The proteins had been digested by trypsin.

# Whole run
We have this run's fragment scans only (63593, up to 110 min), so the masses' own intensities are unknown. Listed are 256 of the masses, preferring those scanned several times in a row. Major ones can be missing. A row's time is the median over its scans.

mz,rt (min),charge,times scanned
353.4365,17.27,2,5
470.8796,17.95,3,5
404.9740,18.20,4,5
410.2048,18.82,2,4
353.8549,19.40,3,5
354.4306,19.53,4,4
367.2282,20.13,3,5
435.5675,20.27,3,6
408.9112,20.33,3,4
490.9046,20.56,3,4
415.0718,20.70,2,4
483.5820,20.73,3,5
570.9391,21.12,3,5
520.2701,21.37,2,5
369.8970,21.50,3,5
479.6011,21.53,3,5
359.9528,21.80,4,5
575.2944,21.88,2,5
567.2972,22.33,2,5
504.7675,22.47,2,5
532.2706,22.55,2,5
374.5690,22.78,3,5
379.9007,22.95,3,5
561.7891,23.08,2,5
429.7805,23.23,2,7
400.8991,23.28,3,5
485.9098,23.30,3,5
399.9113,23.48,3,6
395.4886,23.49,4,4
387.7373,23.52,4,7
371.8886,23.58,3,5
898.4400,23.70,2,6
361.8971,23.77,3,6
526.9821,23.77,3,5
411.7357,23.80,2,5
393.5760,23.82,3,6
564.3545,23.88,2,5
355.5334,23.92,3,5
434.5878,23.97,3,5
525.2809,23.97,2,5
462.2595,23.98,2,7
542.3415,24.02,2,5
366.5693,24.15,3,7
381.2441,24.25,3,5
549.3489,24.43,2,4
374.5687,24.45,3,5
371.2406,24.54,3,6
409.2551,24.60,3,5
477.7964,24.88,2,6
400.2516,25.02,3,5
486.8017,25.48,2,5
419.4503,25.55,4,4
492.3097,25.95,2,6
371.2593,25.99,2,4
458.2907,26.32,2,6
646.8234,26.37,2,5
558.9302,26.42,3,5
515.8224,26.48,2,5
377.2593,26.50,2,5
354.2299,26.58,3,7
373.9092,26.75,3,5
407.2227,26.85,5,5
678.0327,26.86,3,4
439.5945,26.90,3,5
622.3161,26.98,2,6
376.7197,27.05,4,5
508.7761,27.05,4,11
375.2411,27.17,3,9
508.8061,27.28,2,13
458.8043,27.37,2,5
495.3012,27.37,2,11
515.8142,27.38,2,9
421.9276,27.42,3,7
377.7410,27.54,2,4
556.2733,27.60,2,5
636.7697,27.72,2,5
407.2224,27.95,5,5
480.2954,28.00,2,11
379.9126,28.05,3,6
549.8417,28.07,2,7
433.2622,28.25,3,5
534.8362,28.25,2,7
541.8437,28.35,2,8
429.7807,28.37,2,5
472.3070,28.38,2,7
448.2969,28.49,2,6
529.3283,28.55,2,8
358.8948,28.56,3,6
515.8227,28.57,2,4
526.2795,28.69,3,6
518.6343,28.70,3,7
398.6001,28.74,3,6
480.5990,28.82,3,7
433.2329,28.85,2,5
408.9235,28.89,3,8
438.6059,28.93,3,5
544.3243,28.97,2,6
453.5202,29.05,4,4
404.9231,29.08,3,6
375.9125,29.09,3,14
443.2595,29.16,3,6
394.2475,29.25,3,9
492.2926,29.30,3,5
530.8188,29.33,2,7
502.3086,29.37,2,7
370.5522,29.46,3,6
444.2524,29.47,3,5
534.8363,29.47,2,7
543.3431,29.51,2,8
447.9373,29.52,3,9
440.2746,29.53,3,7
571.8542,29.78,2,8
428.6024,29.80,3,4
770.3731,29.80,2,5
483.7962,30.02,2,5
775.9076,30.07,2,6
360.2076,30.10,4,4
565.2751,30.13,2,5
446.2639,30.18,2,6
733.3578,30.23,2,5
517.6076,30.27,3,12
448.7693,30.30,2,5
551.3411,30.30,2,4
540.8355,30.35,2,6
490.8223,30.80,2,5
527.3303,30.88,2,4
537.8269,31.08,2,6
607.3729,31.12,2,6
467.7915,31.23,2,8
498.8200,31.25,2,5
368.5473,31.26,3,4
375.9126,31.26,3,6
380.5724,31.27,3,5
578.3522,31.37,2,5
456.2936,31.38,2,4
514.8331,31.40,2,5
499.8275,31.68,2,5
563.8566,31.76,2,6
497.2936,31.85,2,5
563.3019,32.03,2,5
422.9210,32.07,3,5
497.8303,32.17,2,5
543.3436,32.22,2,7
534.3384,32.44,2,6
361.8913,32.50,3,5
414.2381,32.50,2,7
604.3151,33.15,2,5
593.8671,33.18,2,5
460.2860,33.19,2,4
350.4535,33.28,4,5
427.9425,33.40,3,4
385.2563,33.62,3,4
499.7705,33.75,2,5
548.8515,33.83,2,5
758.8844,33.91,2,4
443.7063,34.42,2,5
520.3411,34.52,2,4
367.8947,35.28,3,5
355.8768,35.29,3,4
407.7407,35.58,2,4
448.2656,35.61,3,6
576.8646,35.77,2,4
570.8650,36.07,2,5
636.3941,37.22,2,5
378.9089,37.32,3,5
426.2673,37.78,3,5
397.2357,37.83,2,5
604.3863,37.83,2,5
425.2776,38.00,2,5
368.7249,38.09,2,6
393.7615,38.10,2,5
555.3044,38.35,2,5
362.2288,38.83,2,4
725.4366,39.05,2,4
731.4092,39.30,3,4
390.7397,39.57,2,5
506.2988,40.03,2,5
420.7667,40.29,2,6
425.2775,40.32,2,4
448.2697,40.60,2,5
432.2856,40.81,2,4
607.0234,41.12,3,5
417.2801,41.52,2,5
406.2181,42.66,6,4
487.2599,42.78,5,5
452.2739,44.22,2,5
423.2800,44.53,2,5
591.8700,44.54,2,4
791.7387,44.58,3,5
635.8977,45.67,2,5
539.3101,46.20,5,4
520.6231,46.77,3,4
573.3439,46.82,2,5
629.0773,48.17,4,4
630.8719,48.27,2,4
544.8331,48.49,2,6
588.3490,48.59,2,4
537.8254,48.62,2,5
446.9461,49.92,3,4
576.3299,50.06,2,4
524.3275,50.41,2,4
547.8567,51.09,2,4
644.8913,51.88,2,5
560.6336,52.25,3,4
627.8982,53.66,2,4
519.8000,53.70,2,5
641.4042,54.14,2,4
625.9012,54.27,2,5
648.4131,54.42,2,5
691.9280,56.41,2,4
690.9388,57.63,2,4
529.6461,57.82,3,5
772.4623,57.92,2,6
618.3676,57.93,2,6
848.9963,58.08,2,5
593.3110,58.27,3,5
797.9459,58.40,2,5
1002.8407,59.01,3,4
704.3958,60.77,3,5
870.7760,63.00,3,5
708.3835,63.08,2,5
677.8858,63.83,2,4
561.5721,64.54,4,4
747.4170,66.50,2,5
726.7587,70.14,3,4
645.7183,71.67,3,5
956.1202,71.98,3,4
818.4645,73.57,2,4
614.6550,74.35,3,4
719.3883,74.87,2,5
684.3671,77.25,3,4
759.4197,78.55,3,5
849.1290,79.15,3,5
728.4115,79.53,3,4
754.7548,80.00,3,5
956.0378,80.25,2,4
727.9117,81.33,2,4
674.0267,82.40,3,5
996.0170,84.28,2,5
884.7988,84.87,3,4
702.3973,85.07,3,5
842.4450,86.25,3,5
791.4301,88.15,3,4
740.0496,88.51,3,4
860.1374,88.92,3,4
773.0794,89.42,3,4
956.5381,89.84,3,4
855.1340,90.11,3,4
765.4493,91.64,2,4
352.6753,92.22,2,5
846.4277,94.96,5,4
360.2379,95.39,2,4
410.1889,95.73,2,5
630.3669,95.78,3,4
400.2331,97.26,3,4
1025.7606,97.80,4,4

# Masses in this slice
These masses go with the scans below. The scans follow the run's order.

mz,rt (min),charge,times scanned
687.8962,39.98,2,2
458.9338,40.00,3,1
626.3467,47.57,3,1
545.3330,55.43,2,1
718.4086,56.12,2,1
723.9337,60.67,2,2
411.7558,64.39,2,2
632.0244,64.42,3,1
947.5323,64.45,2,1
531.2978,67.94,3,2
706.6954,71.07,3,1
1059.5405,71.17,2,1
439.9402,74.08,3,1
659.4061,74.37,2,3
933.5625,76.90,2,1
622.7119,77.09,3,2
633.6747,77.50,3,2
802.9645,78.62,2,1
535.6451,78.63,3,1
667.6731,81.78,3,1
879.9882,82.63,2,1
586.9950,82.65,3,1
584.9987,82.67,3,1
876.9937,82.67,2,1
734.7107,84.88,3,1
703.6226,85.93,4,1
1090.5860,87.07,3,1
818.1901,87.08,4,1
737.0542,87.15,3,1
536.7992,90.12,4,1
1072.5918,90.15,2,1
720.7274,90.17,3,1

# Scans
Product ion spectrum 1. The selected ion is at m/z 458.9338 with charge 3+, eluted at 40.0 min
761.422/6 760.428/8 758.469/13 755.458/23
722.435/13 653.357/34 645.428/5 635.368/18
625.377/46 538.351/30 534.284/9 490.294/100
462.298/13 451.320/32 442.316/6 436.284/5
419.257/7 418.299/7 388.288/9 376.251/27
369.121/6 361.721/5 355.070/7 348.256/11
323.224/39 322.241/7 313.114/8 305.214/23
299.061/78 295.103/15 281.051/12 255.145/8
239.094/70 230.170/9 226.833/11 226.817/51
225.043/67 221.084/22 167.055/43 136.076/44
Proposed sequence: [+304.2071]-ANYPSSK[+304.2071]
How sure: very high
Fragment annotation:
136.076	imm(Y)
305.214	whole tag
348.256	a1
361.721	y4^2+
376.251	b1
451.320	y1
462.298	a2
490.294	b2
538.351	y2
625.377	y3
653.357	b3
722.435	y4

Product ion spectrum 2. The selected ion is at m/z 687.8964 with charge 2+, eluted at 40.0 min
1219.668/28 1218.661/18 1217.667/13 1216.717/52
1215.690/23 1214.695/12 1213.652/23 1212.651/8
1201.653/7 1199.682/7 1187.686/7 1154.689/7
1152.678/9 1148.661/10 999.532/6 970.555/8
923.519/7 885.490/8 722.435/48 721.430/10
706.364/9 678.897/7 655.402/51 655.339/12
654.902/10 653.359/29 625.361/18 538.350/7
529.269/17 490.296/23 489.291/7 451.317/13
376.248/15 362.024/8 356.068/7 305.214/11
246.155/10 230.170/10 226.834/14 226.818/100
The same neutral mass as scan 1, in a different charge state and at about the same time. The peaks in common include scan 1's b1, b2, b3, y1, y2 and y4.
Proposed sequence: [+304.2071]-ANYPSSK[+304.2071]
How sure: very high
Fragment annotation:
305.214	whole tag
376.248	b1
451.317	y1
490.296	b2
538.350	y2
625.361	a3
653.359	b3
678.897	precursor-H2O^2+
722.435	y4
885.490	y5
999.532	y6

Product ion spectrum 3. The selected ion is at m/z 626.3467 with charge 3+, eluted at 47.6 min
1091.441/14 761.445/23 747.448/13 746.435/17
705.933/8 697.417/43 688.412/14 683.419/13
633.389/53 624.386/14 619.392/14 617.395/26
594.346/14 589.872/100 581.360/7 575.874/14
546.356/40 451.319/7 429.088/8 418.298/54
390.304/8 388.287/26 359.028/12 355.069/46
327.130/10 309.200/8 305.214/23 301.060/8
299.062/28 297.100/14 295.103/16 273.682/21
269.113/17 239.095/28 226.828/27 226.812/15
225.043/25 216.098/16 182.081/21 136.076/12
Proposed sequence: [+304.2071]-IQAEK[+304.2071]SQQSSY
How sure: very high
Fragment annotation:
136.076	imm(Y)
182.081	y1
216.098	int(SQ)
269.113	y2
305.214	whole tag
390.304	a1
418.298	b1
546.356	b2
581.360	b5-NH3^2+
589.872	b5^2+
617.395	b3
624.386	b6-H2O^2+
633.389	b6^2+
688.412	b7-H2O^2+
697.417	b7^2+
746.435	b4
761.445	b8^2+

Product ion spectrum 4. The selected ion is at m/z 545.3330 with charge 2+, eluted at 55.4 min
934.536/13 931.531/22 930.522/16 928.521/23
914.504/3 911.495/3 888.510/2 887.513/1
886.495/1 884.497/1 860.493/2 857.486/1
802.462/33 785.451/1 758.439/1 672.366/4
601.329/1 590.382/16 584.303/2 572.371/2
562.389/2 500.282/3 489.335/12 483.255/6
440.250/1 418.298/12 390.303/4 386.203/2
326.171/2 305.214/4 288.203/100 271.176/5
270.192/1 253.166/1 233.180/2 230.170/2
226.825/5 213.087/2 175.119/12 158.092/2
Proposed sequence: [+304.2071]-LATPDLR
How sure: very high
Fragment annotation:
158.092	y1-NH3
175.119	y1
213.087	int(PD)
270.192	y2-H2O
271.176	y2-NH3
288.203	y2
305.214	whole tag
326.171	int(PDL)
386.203	y3-NH3
390.303	a1
418.298	b1
483.255	y4-NH3
489.335	b2
500.282	y4
562.389	a3
572.371	b3-H2O
584.303	y5-NH3
590.382	b3
601.329	y5
672.366	y6
802.462	b5

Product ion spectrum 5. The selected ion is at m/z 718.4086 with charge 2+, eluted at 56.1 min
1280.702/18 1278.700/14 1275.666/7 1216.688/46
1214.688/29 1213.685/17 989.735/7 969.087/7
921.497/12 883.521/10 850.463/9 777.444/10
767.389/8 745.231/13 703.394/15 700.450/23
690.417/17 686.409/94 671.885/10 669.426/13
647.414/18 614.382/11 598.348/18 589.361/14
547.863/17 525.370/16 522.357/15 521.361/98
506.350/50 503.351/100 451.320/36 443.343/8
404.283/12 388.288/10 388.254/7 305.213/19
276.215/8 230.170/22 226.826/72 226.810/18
Proposed sequence: [+304.2071]-M[+15.9949]TVDFAK[+304.2071]
How sure: high
Fragment annotation:
305.213	whole tag
451.320	y1
522.357	y2
669.426	y3
686.409	precursor-CH4SO^2+
703.394	b4-CH4SO
767.389	b4
850.463	b5-CH4SO
883.521	y5
921.497	b6-CH4SO

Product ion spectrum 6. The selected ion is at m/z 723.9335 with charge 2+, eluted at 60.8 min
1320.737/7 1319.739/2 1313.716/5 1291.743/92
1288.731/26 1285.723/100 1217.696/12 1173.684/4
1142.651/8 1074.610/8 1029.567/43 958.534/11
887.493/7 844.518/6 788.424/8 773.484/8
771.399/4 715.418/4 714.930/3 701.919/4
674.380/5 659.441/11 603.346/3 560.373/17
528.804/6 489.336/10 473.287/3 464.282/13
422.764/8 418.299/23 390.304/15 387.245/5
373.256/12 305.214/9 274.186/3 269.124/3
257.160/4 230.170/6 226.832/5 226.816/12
Proposed sequence: [+304.2071]-IAAVNATEVVR
How sure: very high
Fragment annotation:
257.160	y2-NH3
274.186	y2
305.214	whole tag
373.256	y3
390.304	a1
418.299	b1
489.336	b2
560.373	b3
603.346	y5
659.441	b4
674.380	y6
714.930	precursor-H2O^2+
715.418	precursor-NH3^2+
771.399	y7-NH3
773.484	b5
788.424	y7
844.518	b6
887.493	y8
958.534	y9
1029.567	y10
1074.610	b8
1173.684	b9

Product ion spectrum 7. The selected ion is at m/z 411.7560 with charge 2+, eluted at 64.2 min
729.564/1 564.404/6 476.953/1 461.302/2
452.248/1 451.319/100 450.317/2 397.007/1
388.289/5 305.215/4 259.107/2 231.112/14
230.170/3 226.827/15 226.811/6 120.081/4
Proposed sequence: not identified

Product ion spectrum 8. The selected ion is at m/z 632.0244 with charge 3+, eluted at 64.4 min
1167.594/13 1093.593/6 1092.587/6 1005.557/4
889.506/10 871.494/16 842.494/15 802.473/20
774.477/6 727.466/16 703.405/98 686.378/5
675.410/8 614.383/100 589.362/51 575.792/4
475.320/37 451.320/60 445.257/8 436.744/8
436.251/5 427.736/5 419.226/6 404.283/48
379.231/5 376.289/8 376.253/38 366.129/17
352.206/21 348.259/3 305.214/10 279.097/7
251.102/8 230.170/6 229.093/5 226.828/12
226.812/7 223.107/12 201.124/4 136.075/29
Proposed sequence: [+304.2071]-AVNNVSYDIYK[+304.2071]
How sure: very high
Fragment annotation:
136.075	imm(Y)
223.107	int(SY-CO)
229.093	int(NN)
251.102	int(SY)
279.097	int(YD)
305.214	whole tag
348.259	a1
366.129	int(SYD)
376.253	b1
451.320	y1
475.320	b2
589.362	b3
614.383	y2
675.410	a4
686.378	b4-NH3
703.405	b4
727.466	y3
774.477	a5
802.473	b5
842.494	y4
871.494	b6-H2O
889.506	b6
1005.557	y5
1092.587	y6
1093.593	y6 M+1
1167.594	b8

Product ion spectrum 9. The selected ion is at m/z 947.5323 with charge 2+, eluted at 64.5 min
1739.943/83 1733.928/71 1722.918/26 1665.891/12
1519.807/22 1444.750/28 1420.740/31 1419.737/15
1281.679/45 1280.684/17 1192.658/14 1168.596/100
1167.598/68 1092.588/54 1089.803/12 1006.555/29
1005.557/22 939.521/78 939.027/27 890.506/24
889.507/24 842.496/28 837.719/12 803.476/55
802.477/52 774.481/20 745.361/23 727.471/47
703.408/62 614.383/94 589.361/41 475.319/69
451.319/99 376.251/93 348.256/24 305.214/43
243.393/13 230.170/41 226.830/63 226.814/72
Same neutral mass as scan 8, at another charge and at about the same time. The peaks in common include scan 8's b6, b8, y1, y2, y3, y4, y5 and y6.
Proposed sequence: [+304.2071]-AVNNVSYDIYK[+304.2071]
How sure: very high
Fragment annotation:
305.214	whole tag
348.256	a1
376.251	b1
451.319	y1
475.319	b2
589.361	b3
614.383	y2
703.408	b4
727.471	y3
774.481	a5
802.477	b5
842.496	y4
889.507	b6
890.506	b6 M+1
939.027	precursor-NH3^2+
1005.557	y5
1092.588	y6
1167.598	b8
1280.684	b9
1419.737	y9

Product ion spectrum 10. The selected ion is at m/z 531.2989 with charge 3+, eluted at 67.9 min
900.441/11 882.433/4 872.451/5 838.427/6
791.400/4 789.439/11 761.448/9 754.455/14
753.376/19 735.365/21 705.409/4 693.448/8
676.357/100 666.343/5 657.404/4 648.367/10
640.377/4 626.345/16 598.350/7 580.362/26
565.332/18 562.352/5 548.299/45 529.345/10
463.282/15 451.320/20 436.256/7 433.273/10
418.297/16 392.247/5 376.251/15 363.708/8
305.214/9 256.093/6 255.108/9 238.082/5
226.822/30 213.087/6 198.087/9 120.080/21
Proposed sequence: [+304.2071]-SAYPDPQALIGR
How sure: high
Fragment annotation:
305.214	whole tag
392.247	b1
463.282	b2
529.345	y5
598.350	a3
626.345	b3
640.377	y6-NH3
657.404	y6
754.455	y7
838.427	b5

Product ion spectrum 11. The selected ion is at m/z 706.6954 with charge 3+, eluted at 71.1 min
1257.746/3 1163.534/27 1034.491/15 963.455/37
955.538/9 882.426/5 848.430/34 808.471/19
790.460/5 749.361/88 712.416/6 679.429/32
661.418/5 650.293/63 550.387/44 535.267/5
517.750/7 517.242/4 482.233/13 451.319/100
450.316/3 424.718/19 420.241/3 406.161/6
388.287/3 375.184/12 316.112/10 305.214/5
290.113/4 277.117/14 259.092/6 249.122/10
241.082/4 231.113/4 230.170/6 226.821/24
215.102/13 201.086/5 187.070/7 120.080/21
Proposed sequence: [+304.2071]-DDDVVDAEFEEVK[+304.2071]
How sure: very high
Fragment annotation:
120.080	imm(F)
187.070	int(DA)
201.086	int(AE)
215.102	int(DV)
241.082	int(EE-H2O)
249.122	int(EF-CO)
259.092	int(EE)
277.117	int(EF)
305.214	whole tag
316.112	int(DAE)
406.161	int(EFE)
420.241	b1
451.319	y1
535.267	b2
550.387	y2
650.293	b3
661.418	y3-H2O
679.429	y3
749.361	b4
790.460	y4-H2O
808.471	y4
848.430	b5
955.538	y5
963.455	b6
1034.491	b7
1163.534	b8

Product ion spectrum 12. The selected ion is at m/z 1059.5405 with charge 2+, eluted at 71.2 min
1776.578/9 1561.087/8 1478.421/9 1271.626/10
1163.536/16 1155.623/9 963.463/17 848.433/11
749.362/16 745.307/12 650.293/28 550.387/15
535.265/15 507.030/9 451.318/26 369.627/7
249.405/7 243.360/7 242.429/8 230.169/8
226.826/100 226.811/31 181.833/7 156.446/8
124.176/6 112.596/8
The same neutral mass as scan 11, at another charge and at about the same time. Shared peaks include scan 11's b2, b3, b4, b5, b6, b8, y1 and y2.
Proposed sequence: [+304.2071]-DDDVVDAEFEEVK[+304.2071]
How sure: very high
Fragment annotation:
451.318	y1
535.265	b2
550.387	y2
650.293	b3
749.362	b4
848.433	b5
963.463	b6
1155.623	y7
1163.536	b8

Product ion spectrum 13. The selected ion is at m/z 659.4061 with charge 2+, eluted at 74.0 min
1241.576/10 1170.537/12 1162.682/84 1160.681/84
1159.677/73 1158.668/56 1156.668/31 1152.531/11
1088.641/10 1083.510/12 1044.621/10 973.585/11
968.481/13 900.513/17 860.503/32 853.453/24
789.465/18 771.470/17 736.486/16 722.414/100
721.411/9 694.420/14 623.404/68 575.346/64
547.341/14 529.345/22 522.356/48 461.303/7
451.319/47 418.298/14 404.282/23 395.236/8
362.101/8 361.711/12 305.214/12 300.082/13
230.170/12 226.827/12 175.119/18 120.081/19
Proposed sequence: [+304.2071]-IEIEAIAVR
How sure: moderate
Alternatives: [+304.2071]-LEIEAIAVR (very low)
Fragment annotation, assuming the first:
175.119	y1
305.214	whole tag
418.298	b1
529.345	y5
547.341	b2
771.470	y7
789.465	b4
860.503	b5
900.513	y8
973.585	b6
1044.621	b7
Likely co-fragmented peptide: [+304.2071]-VGNFMDDSAITAK[+304.2071] [z=3] - y1 451.319, b2 461.303, y2 522.356, b3 575.346, y3 623.404, b4 722.414, y4 736.486, b5 853.453, b6 968.481, b7 1083.510, b8 1170.537, b9 1241.576

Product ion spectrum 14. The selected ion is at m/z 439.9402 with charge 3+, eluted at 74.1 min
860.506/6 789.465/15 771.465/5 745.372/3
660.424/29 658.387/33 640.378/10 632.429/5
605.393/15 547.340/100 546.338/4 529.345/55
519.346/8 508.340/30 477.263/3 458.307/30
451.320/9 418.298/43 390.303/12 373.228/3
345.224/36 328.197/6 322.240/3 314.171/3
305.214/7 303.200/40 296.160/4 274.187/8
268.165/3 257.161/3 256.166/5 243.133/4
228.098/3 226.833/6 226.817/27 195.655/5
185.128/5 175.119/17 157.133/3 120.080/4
Proposed sequence: [+304.2071]-IEIEAIAVR
How sure: moderate
Alternatives: [+304.2071]-LEIEAIAVR (very low)
Fragment annotation, assuming the first:
157.133	int(AI-CO)
175.119	y1
185.128	int(AI)
243.133	int(EI)
256.166	int(AIA)
257.161	y2-NH3
274.187	y2
296.160	int(IEA-H2O)
305.214	whole tag
314.171	int(IEA)
328.197	y3-NH3
345.224	y3
390.303	a1
418.298	b1
458.307	y4
519.346	a2
529.345	y5
547.340	b2
632.429	a3
640.378	y6-H2O
658.387	y6
660.424	b3
771.465	y7
789.465	b4
860.506	b5

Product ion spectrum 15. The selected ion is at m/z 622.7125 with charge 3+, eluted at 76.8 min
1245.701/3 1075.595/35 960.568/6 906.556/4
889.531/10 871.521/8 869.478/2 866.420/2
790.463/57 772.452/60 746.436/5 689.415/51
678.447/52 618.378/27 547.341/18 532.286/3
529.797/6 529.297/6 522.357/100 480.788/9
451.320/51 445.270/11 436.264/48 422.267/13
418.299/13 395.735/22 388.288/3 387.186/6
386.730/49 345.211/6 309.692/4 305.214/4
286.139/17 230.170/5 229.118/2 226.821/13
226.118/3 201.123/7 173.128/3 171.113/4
Proposed sequence: [+304.2071]-LEAATVADLGVAK[+304.2071]
How sure: very high
Fragment annotation:
171.113	int(VA)
173.128	int(TV-CO)
201.123	int(TV)
229.118	int(DL)
286.139	int(VAD)
305.214	whole tag
387.186	int(TVAD)
418.299	b1
445.270	y6-NH3^2+
451.320	y1
480.788	y7-NH3^2+
522.357	y2
547.341	b2
618.378	b3
678.447	y4
689.415	b4
772.452	b5-H2O
790.463	b5
871.521	b6-H2O
889.531	b6
906.556	y6
960.568	b7
1075.595	b8
1245.701	b10

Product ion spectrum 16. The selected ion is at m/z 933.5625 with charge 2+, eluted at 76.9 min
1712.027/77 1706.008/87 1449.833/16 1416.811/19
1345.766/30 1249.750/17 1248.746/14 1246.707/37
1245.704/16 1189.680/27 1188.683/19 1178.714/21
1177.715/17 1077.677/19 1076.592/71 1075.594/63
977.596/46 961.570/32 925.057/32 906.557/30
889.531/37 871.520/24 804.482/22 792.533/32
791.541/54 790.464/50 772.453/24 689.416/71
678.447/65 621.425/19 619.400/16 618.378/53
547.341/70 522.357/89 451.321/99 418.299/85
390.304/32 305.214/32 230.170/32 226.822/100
The same neutral mass as scan 15, in a different charge state and at about the same time. Recurring here: that scan's b5, b6, b8, b10, y1, y2, y4 and y6.
Proposed sequence: [+304.2071]-LEAATVADLGVAK[+304.2071]
How sure: very high
Fragment annotation:
305.214	whole tag
390.304	a1
418.299	b1
451.321	y1
522.357	y2
547.341	b2
618.378	b3
621.425	y3
678.447	y4
689.416	b4
772.453	b5-H2O
790.464	b5
871.520	b6-H2O
889.531	b6
906.557	y6
925.057	precursor-NH3^2+
977.596	y7
1075.594	b8
1076.592	b8 M+1
1177.715	y9
1178.714	y9 M+1
1188.683	b9
1189.680	b9 M+1
1245.704	b10
1248.746	y10
1249.750	y10 M+1

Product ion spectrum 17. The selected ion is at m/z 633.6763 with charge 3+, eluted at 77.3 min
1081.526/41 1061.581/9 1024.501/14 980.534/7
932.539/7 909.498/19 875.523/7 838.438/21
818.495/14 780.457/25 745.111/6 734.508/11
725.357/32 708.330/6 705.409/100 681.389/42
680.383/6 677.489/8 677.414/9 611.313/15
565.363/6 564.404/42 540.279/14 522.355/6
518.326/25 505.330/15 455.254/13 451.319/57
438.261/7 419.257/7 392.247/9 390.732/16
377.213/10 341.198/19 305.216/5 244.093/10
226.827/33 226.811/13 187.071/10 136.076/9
Proposed sequence: [+304.2071]-SLEALGGELNAYTTR
How sure: very high
Fragment annotation:
136.076	imm(Y)
187.071	int(GE)
244.093	int(GGE)
305.216	whole tag
377.213	y3
392.247	b1
505.330	b2
540.279	y4
611.313	y5
677.414	a4
705.409	b4
708.330	y6-NH3
725.357	y6
818.495	b5
838.438	y7
875.523	b6
932.539	b7
1024.501	y9
1061.581	b8
1081.526	y10
Likely co-fragmented peptide: [+304.2071]-NVYVEAGEGLLK[+304.2071] [z=3] - y1 451.319, b2 518.326, y2 564.404, y3 677.489, b3 681.389, y4 734.508, b4 780.457, b5 909.498, b6 980.534

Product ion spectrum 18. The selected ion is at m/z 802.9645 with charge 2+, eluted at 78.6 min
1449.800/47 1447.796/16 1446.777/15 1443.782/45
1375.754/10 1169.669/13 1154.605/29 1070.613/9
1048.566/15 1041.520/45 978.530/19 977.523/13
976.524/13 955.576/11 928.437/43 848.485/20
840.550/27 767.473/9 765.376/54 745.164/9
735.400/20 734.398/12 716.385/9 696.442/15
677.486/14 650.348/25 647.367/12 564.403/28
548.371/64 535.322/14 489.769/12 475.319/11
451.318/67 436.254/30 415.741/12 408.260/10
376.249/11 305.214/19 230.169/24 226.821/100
Proposed sequence: [+304.2071]-MVDDYLLK[+304.2071]
How sure: very high
Fragment annotation:
305.214	whole tag
408.260	a1
436.254	b1
451.318	y1
535.322	b2
564.403	y2
650.348	b3
677.486	y3
765.376	b4
840.550	y4
928.437	b5
955.576	y5
1041.520	b6
1154.605	b7
1169.669	y7

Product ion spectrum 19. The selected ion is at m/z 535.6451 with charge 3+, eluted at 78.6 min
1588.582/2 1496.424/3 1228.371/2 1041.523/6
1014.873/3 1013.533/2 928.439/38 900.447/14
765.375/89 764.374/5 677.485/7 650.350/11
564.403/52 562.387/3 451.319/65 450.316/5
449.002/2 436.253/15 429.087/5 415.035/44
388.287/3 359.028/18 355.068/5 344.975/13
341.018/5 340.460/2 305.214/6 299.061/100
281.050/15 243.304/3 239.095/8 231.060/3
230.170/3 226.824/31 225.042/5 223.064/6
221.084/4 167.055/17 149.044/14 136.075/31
The same neutral mass as scan 18, at another charge and at about the same time. The peaks in common include that scan's b1, b3, b4, b5, b6, y1, y2 and y3.
Proposed sequence: [+304.2071]-MVDDYLLK[+304.2071]
How sure: very high
Fragment annotation:
136.075	imm(Y)
231.060	int(DD)
305.214	whole tag
436.253	b1
451.319	y1
564.403	y2
650.350	b3
677.485	y3
765.375	b4
900.447	a5
928.439	b5
1013.533	a6
1041.523	b6

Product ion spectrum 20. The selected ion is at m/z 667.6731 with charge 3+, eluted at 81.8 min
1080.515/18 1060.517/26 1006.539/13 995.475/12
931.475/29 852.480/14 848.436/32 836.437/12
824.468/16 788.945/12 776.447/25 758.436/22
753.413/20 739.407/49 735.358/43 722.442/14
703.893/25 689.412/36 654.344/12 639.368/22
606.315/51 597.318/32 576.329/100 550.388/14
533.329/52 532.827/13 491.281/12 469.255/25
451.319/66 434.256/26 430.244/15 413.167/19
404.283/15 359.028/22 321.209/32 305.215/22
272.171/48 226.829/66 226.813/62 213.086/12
Proposed sequence: [+304.2071]-VGDLSTEM[+15.9949]IEHFFR
How sure: very high
Fragment annotation:
305.215	whole tag
404.283	b1
469.255	y3
576.329	b3
606.315	y4
689.412	b4
735.358	y5
758.436	b5-H2O
776.447	b5
848.436	y6
931.475	y7-CH4SO
995.475	y7
1006.539	b7
1060.517	y8-CH4SO

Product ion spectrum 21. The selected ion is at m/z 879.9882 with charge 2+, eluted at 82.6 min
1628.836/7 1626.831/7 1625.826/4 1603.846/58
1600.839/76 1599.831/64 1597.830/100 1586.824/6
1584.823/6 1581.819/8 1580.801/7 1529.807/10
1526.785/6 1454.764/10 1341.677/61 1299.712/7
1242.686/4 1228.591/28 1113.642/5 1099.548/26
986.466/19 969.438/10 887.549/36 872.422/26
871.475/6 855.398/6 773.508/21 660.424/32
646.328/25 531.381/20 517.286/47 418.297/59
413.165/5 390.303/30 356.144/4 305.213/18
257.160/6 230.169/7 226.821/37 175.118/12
Proposed sequence: [+304.2071]-IIEINPEEGWVR
How sure: very high
Fragment annotation:
175.118	y1
257.160	y2-NH3
305.213	whole tag
356.144	int(PEE)
390.303	a1
413.165	int(PEEG)
418.297	b1
517.286	y4
531.381	b2
646.328	y5
660.424	b3
773.508	b4
855.398	y7-NH3
871.475	precursor-NH3^2+
872.422	y7
887.549	b5
969.438	y8-NH3
986.466	y8
1099.548	y9
1113.642	b7
1228.591	y10
1242.686	b8
1299.712	b9
1341.677	y11

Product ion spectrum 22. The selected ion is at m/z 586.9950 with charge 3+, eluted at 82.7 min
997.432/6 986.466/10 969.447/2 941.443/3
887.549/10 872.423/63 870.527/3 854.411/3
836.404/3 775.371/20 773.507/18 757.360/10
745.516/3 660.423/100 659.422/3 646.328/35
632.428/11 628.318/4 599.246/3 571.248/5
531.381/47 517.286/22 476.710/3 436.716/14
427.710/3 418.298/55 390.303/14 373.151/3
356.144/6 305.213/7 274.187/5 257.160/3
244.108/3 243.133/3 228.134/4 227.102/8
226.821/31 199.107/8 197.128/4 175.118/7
Same neutral mass as scan 21, at another charge and at about the same time. The peaks in common include that scan's b3, b4, b5, y1, y4, y5, y7 and y8.
Proposed sequence: [+304.2071]-IIEINPEEGWVR
How sure: very high
Fragment annotation:
175.118	y1
199.107	int(PE-CO)
227.102	int(PE)
228.134	int(IN)
243.133	int(IE)
244.108	int(GW)
257.160	y2-NH3
274.187	y2
305.213	whole tag
356.144	int(PEE)
373.151	int(EGW)
390.303	a1
418.298	b1
427.710	y7-H2O^2+
436.716	y7^2+
517.286	y4
531.381	b2
599.246	int(PEEGW)
628.318	y5-H2O
632.428	a3
646.328	y5
660.423	b3
745.516	a4
757.360	y6-H2O
773.507	b4
775.371	y6
854.411	y7-H2O
870.527	b5-NH3
872.423	y7
887.549	b5
969.447	y8-NH3
986.466	y8

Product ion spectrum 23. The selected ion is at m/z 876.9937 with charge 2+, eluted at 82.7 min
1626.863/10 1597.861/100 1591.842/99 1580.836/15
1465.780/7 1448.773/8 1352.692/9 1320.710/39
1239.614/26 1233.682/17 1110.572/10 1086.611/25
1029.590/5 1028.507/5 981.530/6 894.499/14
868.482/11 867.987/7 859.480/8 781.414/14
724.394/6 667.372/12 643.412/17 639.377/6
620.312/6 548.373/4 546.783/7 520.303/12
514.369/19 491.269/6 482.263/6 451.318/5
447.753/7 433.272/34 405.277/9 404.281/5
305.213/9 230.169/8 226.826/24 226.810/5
Proposed sequence: [+304.2071]-QSFGGLSEEILLR
How sure: very high
Fragment annotation:
305.213	whole tag
405.277	a1
433.272	b1
514.369	y4
520.303	b2
639.377	a3
643.412	y5
667.372	b3
724.394	b4
781.414	b5
859.480	y7
867.987	precursor-H2O^2+
868.482	precursor-NH3^2+
894.499	b6
981.530	b7
1029.590	y9
1086.611	y10
1110.572	b8
1233.682	y11
1239.614	b9
1320.710	y12
1352.692	b10
1465.780	b11

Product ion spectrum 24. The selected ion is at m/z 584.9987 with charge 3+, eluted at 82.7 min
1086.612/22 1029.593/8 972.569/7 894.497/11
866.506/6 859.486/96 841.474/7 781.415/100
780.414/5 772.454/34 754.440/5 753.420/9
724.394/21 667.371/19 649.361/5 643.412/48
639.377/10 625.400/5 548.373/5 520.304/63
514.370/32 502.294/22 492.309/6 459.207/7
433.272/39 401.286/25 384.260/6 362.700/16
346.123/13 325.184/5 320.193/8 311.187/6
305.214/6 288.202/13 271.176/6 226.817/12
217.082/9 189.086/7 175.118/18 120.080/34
The same neutral mass as scan 23, in a different charge state and at about the same time. Shared peaks include scan 23's b4, b5, b6, y4, y5, y7, y9 and y10.
Proposed sequence: [+304.2071]-QSFGGLSEEILLR
How sure: very high
Fragment annotation:
120.080	imm(F)
175.118	y1
189.086	int(SE-CO)
217.082	int(SE)
271.176	y2-NH3
288.202	y2
305.214	whole tag
346.123	int(SEE)
384.260	y3-NH3
401.286	y3
433.272	b1
459.207	int(LSEE)
492.309	a2
502.294	b2-H2O
514.370	y4
520.304	b2
625.400	y5-H2O
639.377	a3
643.412	y5
649.361	b3-H2O
667.371	b3
724.394	b4
753.420	a5
754.440	y6-H2O
772.454	y6
781.415	b5
841.474	y7-H2O
859.486	y7
866.506	a6
894.497	b6
972.569	y8
1029.593	y9
1086.612	y10

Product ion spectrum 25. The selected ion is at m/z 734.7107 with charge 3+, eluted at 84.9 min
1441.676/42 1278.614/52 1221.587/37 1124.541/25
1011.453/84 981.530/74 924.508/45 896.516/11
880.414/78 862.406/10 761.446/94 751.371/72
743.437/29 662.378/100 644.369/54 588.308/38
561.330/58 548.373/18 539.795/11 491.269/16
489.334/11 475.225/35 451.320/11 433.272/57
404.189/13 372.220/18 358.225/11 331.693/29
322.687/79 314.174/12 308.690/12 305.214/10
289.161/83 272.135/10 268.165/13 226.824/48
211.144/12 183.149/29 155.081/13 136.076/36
Proposed sequence: [+304.2071]-QQTVYGPLMEYIADNR
How sure: very high
Fragment annotation:
136.076	imm(Y)
155.081	int(GP)
183.149	int(PL-CO)
211.144	int(PL)
268.165	int(GPL)
272.135	y2-NH3
289.161	y2
305.214	whole tag
404.189	y3
433.272	b1
475.225	y4
561.330	b2
588.308	y5
644.369	b3-H2O
662.378	b3
743.437	b4-H2O
751.371	y6
761.446	b4
862.406	y7-H2O
880.414	y7
896.516	a5
924.508	b5
981.530	b6
1011.453	y8
1124.541	y9
1221.587	y10
1278.614	y11
1441.676	y12

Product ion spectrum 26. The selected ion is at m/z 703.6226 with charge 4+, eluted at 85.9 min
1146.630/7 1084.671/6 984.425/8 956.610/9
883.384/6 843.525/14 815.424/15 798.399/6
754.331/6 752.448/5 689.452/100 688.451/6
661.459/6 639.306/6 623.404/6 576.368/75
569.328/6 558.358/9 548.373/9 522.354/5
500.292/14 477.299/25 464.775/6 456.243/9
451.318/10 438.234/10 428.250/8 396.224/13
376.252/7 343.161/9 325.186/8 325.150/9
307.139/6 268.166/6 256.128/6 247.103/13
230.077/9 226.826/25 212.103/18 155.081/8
Proposed sequence: [+304.2071]-ATVLPGLQQDDETPNLPGTSLLNN
How sure: high
Fragment annotation:
155.081	int(PG)
212.103	int(PN)
230.077	y2-NH3
247.103	y2
256.128	int(PGT)
268.166	int(LPG)
325.186	int(PNL)
343.161	y3-NH3
376.252	b1
396.224	int(PGLQ)
428.250	int(SLLN)
456.243	y4-NH3
477.299	b2
548.373	a3
558.358	b3-H2O
569.328	int(PGTSLL)
576.368	b3
639.306	int(PGLQQD)
661.459	a4
689.452	b4
798.399	y8-NH3
815.424	y8
843.525	b6
956.610	b7
1084.671	b8

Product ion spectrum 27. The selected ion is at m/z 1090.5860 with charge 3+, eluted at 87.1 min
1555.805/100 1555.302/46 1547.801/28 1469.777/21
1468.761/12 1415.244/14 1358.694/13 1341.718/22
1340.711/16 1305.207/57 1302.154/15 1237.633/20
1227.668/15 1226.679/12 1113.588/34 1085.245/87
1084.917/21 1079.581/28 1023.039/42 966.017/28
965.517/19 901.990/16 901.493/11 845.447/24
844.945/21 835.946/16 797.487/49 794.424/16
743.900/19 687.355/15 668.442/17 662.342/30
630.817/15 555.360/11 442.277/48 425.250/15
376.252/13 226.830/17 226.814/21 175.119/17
Proposed sequence: [+304.2071]-AGNDANRQELLTTLQNLSNDELLPVAR
How sure: very high
Fragment annotation:
175.119	y1
376.252	b1
425.250	y4-NH3
442.277	y4
555.360	y5
630.817	b9^2+
662.342	b4
668.442	y6
687.355	b10^2+
743.900	b11^2+
794.424	b12^2+
797.487	y7
835.946	b13-H2O^2+
844.945	b13^2+
845.447	b13^2+ M+1
901.493	b14^2+
901.990	b14^2+ M+1
965.517	b15^2+
966.017	b15^2+ M+1
1084.917	precursor-NH3^3+
1113.588	y10
1226.679	y11
1340.711	y12
1341.718	y12 M+1
1468.761	y13
1469.777	b11-NH3

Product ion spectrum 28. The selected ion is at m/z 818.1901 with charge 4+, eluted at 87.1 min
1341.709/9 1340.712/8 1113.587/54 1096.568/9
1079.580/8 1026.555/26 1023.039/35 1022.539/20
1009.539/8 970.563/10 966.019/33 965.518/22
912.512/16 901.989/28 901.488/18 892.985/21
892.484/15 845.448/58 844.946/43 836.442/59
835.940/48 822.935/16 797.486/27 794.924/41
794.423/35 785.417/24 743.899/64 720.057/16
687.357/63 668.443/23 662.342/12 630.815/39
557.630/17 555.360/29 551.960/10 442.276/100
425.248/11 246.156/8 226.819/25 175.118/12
Same neutral mass as scan 27, at another charge and at about the same time. Shared peaks include scan 27's b15^2+, y1, y4, y5, y6, y7, y10 and y12.
Proposed sequence: [+304.2071]-AGNDANRQELLTTLQNLSNDELLPVAR
How sure: very high
Fragment annotation:
175.118	y1
246.156	y2
425.248	y4-NH3
442.276	y4
555.360	y5
630.815	b9^2+
662.342	b4
668.443	y6
687.357	b10^2+
743.899	b11^2+
785.417	b12-H2O^2+
794.423	b12^2+
794.924	b12^2+ M+1
797.486	y7
835.940	b13-H2O^2+
836.442	b13-H2O^2+ M+1
844.946	b13^2+
845.448	b13^2+ M+1
892.484	y16^2+
892.985	y16^2+ M+1
901.488	b14^2+
901.989	b14^2+ M+1
912.512	y8
965.518	b15^2+
966.019	b15^2+ M+1
1022.539	b16^2+
1023.039	b16^2+ M+1
1026.555	y9
1096.568	y10-NH3
1113.587	y10
1340.712	y12
1341.709	y12 M+1

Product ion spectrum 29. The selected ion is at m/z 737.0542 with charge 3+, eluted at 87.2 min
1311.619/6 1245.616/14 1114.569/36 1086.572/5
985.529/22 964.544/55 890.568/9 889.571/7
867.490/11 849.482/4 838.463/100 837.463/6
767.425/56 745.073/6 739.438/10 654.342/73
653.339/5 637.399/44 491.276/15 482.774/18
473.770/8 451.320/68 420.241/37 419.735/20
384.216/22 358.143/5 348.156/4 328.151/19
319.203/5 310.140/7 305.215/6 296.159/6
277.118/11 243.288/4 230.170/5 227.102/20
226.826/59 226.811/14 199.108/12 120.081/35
Proposed sequence: [+304.2071]-N[+0.9840]AYIAFEMPETWK[+304.2071]
How sure: very high
Fragment annotation:
120.081	imm(F)
199.108	int(PE-CO)
227.102	int(PE)
277.118	int(FE)
305.215	whole tag
310.140	int(PET-H2O)
319.203	y2^2+
328.151	int(PET)
348.156	int(AFE)
358.143	int(EMP)
420.241	b1
451.320	y1
473.770	y5-H2O^2+
482.774	y5^2+
491.276	b2
637.399	y2
654.342	b3
767.425	b4
838.463	b5
849.482	y4-H2O
867.490	y4
964.544	y5
985.529	b6
1086.572	a7
1114.569	b7
1245.616	b8

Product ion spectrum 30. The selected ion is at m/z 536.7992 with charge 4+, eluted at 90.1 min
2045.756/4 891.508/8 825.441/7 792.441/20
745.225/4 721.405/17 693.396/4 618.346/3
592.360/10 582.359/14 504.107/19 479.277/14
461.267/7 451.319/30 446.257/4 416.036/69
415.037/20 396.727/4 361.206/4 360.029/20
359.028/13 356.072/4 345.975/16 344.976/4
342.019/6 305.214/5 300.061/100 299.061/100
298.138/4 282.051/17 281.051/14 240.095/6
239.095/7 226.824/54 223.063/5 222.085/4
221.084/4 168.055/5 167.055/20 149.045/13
Proposed sequence: [+304.2071]-SSLEAVVDTLDQMK[+304.2071]
How sure: very high
Fragment annotation:
305.214	whole tag
451.319	y1
461.267	b2-H2O
479.277	b2
582.359	y2
592.360	b3
693.396	y3-NH3
721.405	b4
792.441	b5
825.441	y4
891.508	b6

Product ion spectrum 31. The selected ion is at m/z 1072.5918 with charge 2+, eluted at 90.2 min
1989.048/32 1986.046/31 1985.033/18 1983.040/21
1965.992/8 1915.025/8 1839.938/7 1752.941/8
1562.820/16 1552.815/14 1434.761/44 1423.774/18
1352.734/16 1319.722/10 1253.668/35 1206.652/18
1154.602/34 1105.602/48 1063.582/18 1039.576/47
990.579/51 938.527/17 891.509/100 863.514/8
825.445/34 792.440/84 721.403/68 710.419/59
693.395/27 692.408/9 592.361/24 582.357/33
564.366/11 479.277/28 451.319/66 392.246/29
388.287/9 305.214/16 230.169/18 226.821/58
The same neutral mass as scan 30, in a different charge state and at about the same time. The peaks in common include scan 30's b2, b3, b4, b5, b6, y1, y2 and y4.
Proposed sequence: [+304.2071]-SSLEAVVDTLDQMK[+304.2071]
How sure: very high
Fragment annotation:
305.214	whole tag
392.246	b1
451.319	y1
479.277	b2
564.366	a3
582.357	y2
592.361	b3
692.408	y3-H2O
693.395	y3-NH3
710.419	y3
721.403	b4
792.440	b5
825.445	y4
863.514	a6
891.509	b6
938.527	y5
990.579	b7
1039.576	y6
1063.582	precursor-H2O^2+
1105.602	b8
1154.602	y7
1206.652	b9
1253.668	y8
1352.734	y9
1423.774	y10
1434.761	b11
1552.815	y11
1562.820	b12
1752.941	y13

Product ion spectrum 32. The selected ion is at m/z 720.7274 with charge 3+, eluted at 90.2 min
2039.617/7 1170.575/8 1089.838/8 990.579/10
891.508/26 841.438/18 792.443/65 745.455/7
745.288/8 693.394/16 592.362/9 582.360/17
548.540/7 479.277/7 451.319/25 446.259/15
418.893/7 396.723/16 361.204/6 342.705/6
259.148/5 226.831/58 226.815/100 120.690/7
Against scan 31, the neutral mass is about 15.99 Da heavier. The peaks in common include that scan's b2, b3, b5, b6, b7 and y1. Shifted by that mass: scan 31's y4 to 841.438.
Proposed sequence: [+304.2071]-SSLEAVVDTLDQM[+15.9949]K[+304.2071]
How sure: very high
Fragment annotation:
451.319	y1
479.277	b2
592.362	b3
792.443	b5
841.438	y4
891.508	b6
990.579	b7

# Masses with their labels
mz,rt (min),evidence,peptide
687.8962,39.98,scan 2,[+304.2071]-ANYPSSK[+304.2071]
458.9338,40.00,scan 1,[+304.2071]-ANYPSSK[+304.2071]
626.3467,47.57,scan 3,[+304.2071]-IQAEK[+304.2071]SQQSSY
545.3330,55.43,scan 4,[+304.2071]-LATPDLR
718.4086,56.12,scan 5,[+304.2071]-M[+15.9949]TVDFAK[+304.2071]
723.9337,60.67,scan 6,[+304.2071]-IAAVNATEVVR
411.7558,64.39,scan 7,not assigned
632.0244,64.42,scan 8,[+304.2071]-AVNNVSYDIYK[+304.2071]
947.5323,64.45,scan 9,[+304.2071]-AVNNVSYDIYK[+304.2071]
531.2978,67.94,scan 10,[+304.2071]-SAYPDPQALIGR
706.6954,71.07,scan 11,[+304.2071]-DDDVVDAEFEEVK[+304.2071]
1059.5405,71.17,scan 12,[+304.2071]-DDDVVDAEFEEVK[+304.2071]
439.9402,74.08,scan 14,[+304.2071]-IEIEAIAVR (I or L uncertain)
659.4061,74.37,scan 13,[+304.2071]-IEIEAIAVR (I or L uncertain)
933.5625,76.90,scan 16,[+304.2071]-LEAATVADLGVAK[+304.2071]
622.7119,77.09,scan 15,[+304.2071]-LEAATVADLGVAK[+304.2071]
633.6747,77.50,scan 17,[+304.2071]-SLEALGGELNAYTTR
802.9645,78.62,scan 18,[+304.2071]-MVDDYLLK[+304.2071]
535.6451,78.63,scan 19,[+304.2071]-MVDDYLLK[+304.2071]
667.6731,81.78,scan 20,[+304.2071]-VGDLSTEM[+15.9949]IEHFFR
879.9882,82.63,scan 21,[+304.2071]-IIEINPEEGWVR
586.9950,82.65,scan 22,[+304.2071]-IIEINPEEGWVR
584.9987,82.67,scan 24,[+304.2071]-QSFGGLSEEILLR
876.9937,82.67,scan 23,[+304.2071]-QSFGGLSEEILLR
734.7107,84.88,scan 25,[+304.2071]-QQTVYGPLMEYIADNR
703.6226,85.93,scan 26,[+304.2071]-ATVLPGLQQDDETPNLPGTSLLNN
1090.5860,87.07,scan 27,[+304.2071]-AGNDANRQELLTTLQNLSNDELLPVAR
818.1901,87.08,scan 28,[+304.2071]-AGNDANRQELLTTLQNLSNDELLPVAR
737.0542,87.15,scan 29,[+304.2071]-N[+0.9840]AYIAFEMPETWK[+304.2071]
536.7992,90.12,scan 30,[+304.2071]-SSLEAVVDTLDQMK[+304.2071]
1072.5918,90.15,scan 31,[+304.2071]-SSLEAVVDTLDQMK[+304.2071]
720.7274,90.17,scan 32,[+304.2071]-SSLEAVVDTLDQM[+15.9949]K[+304.2071]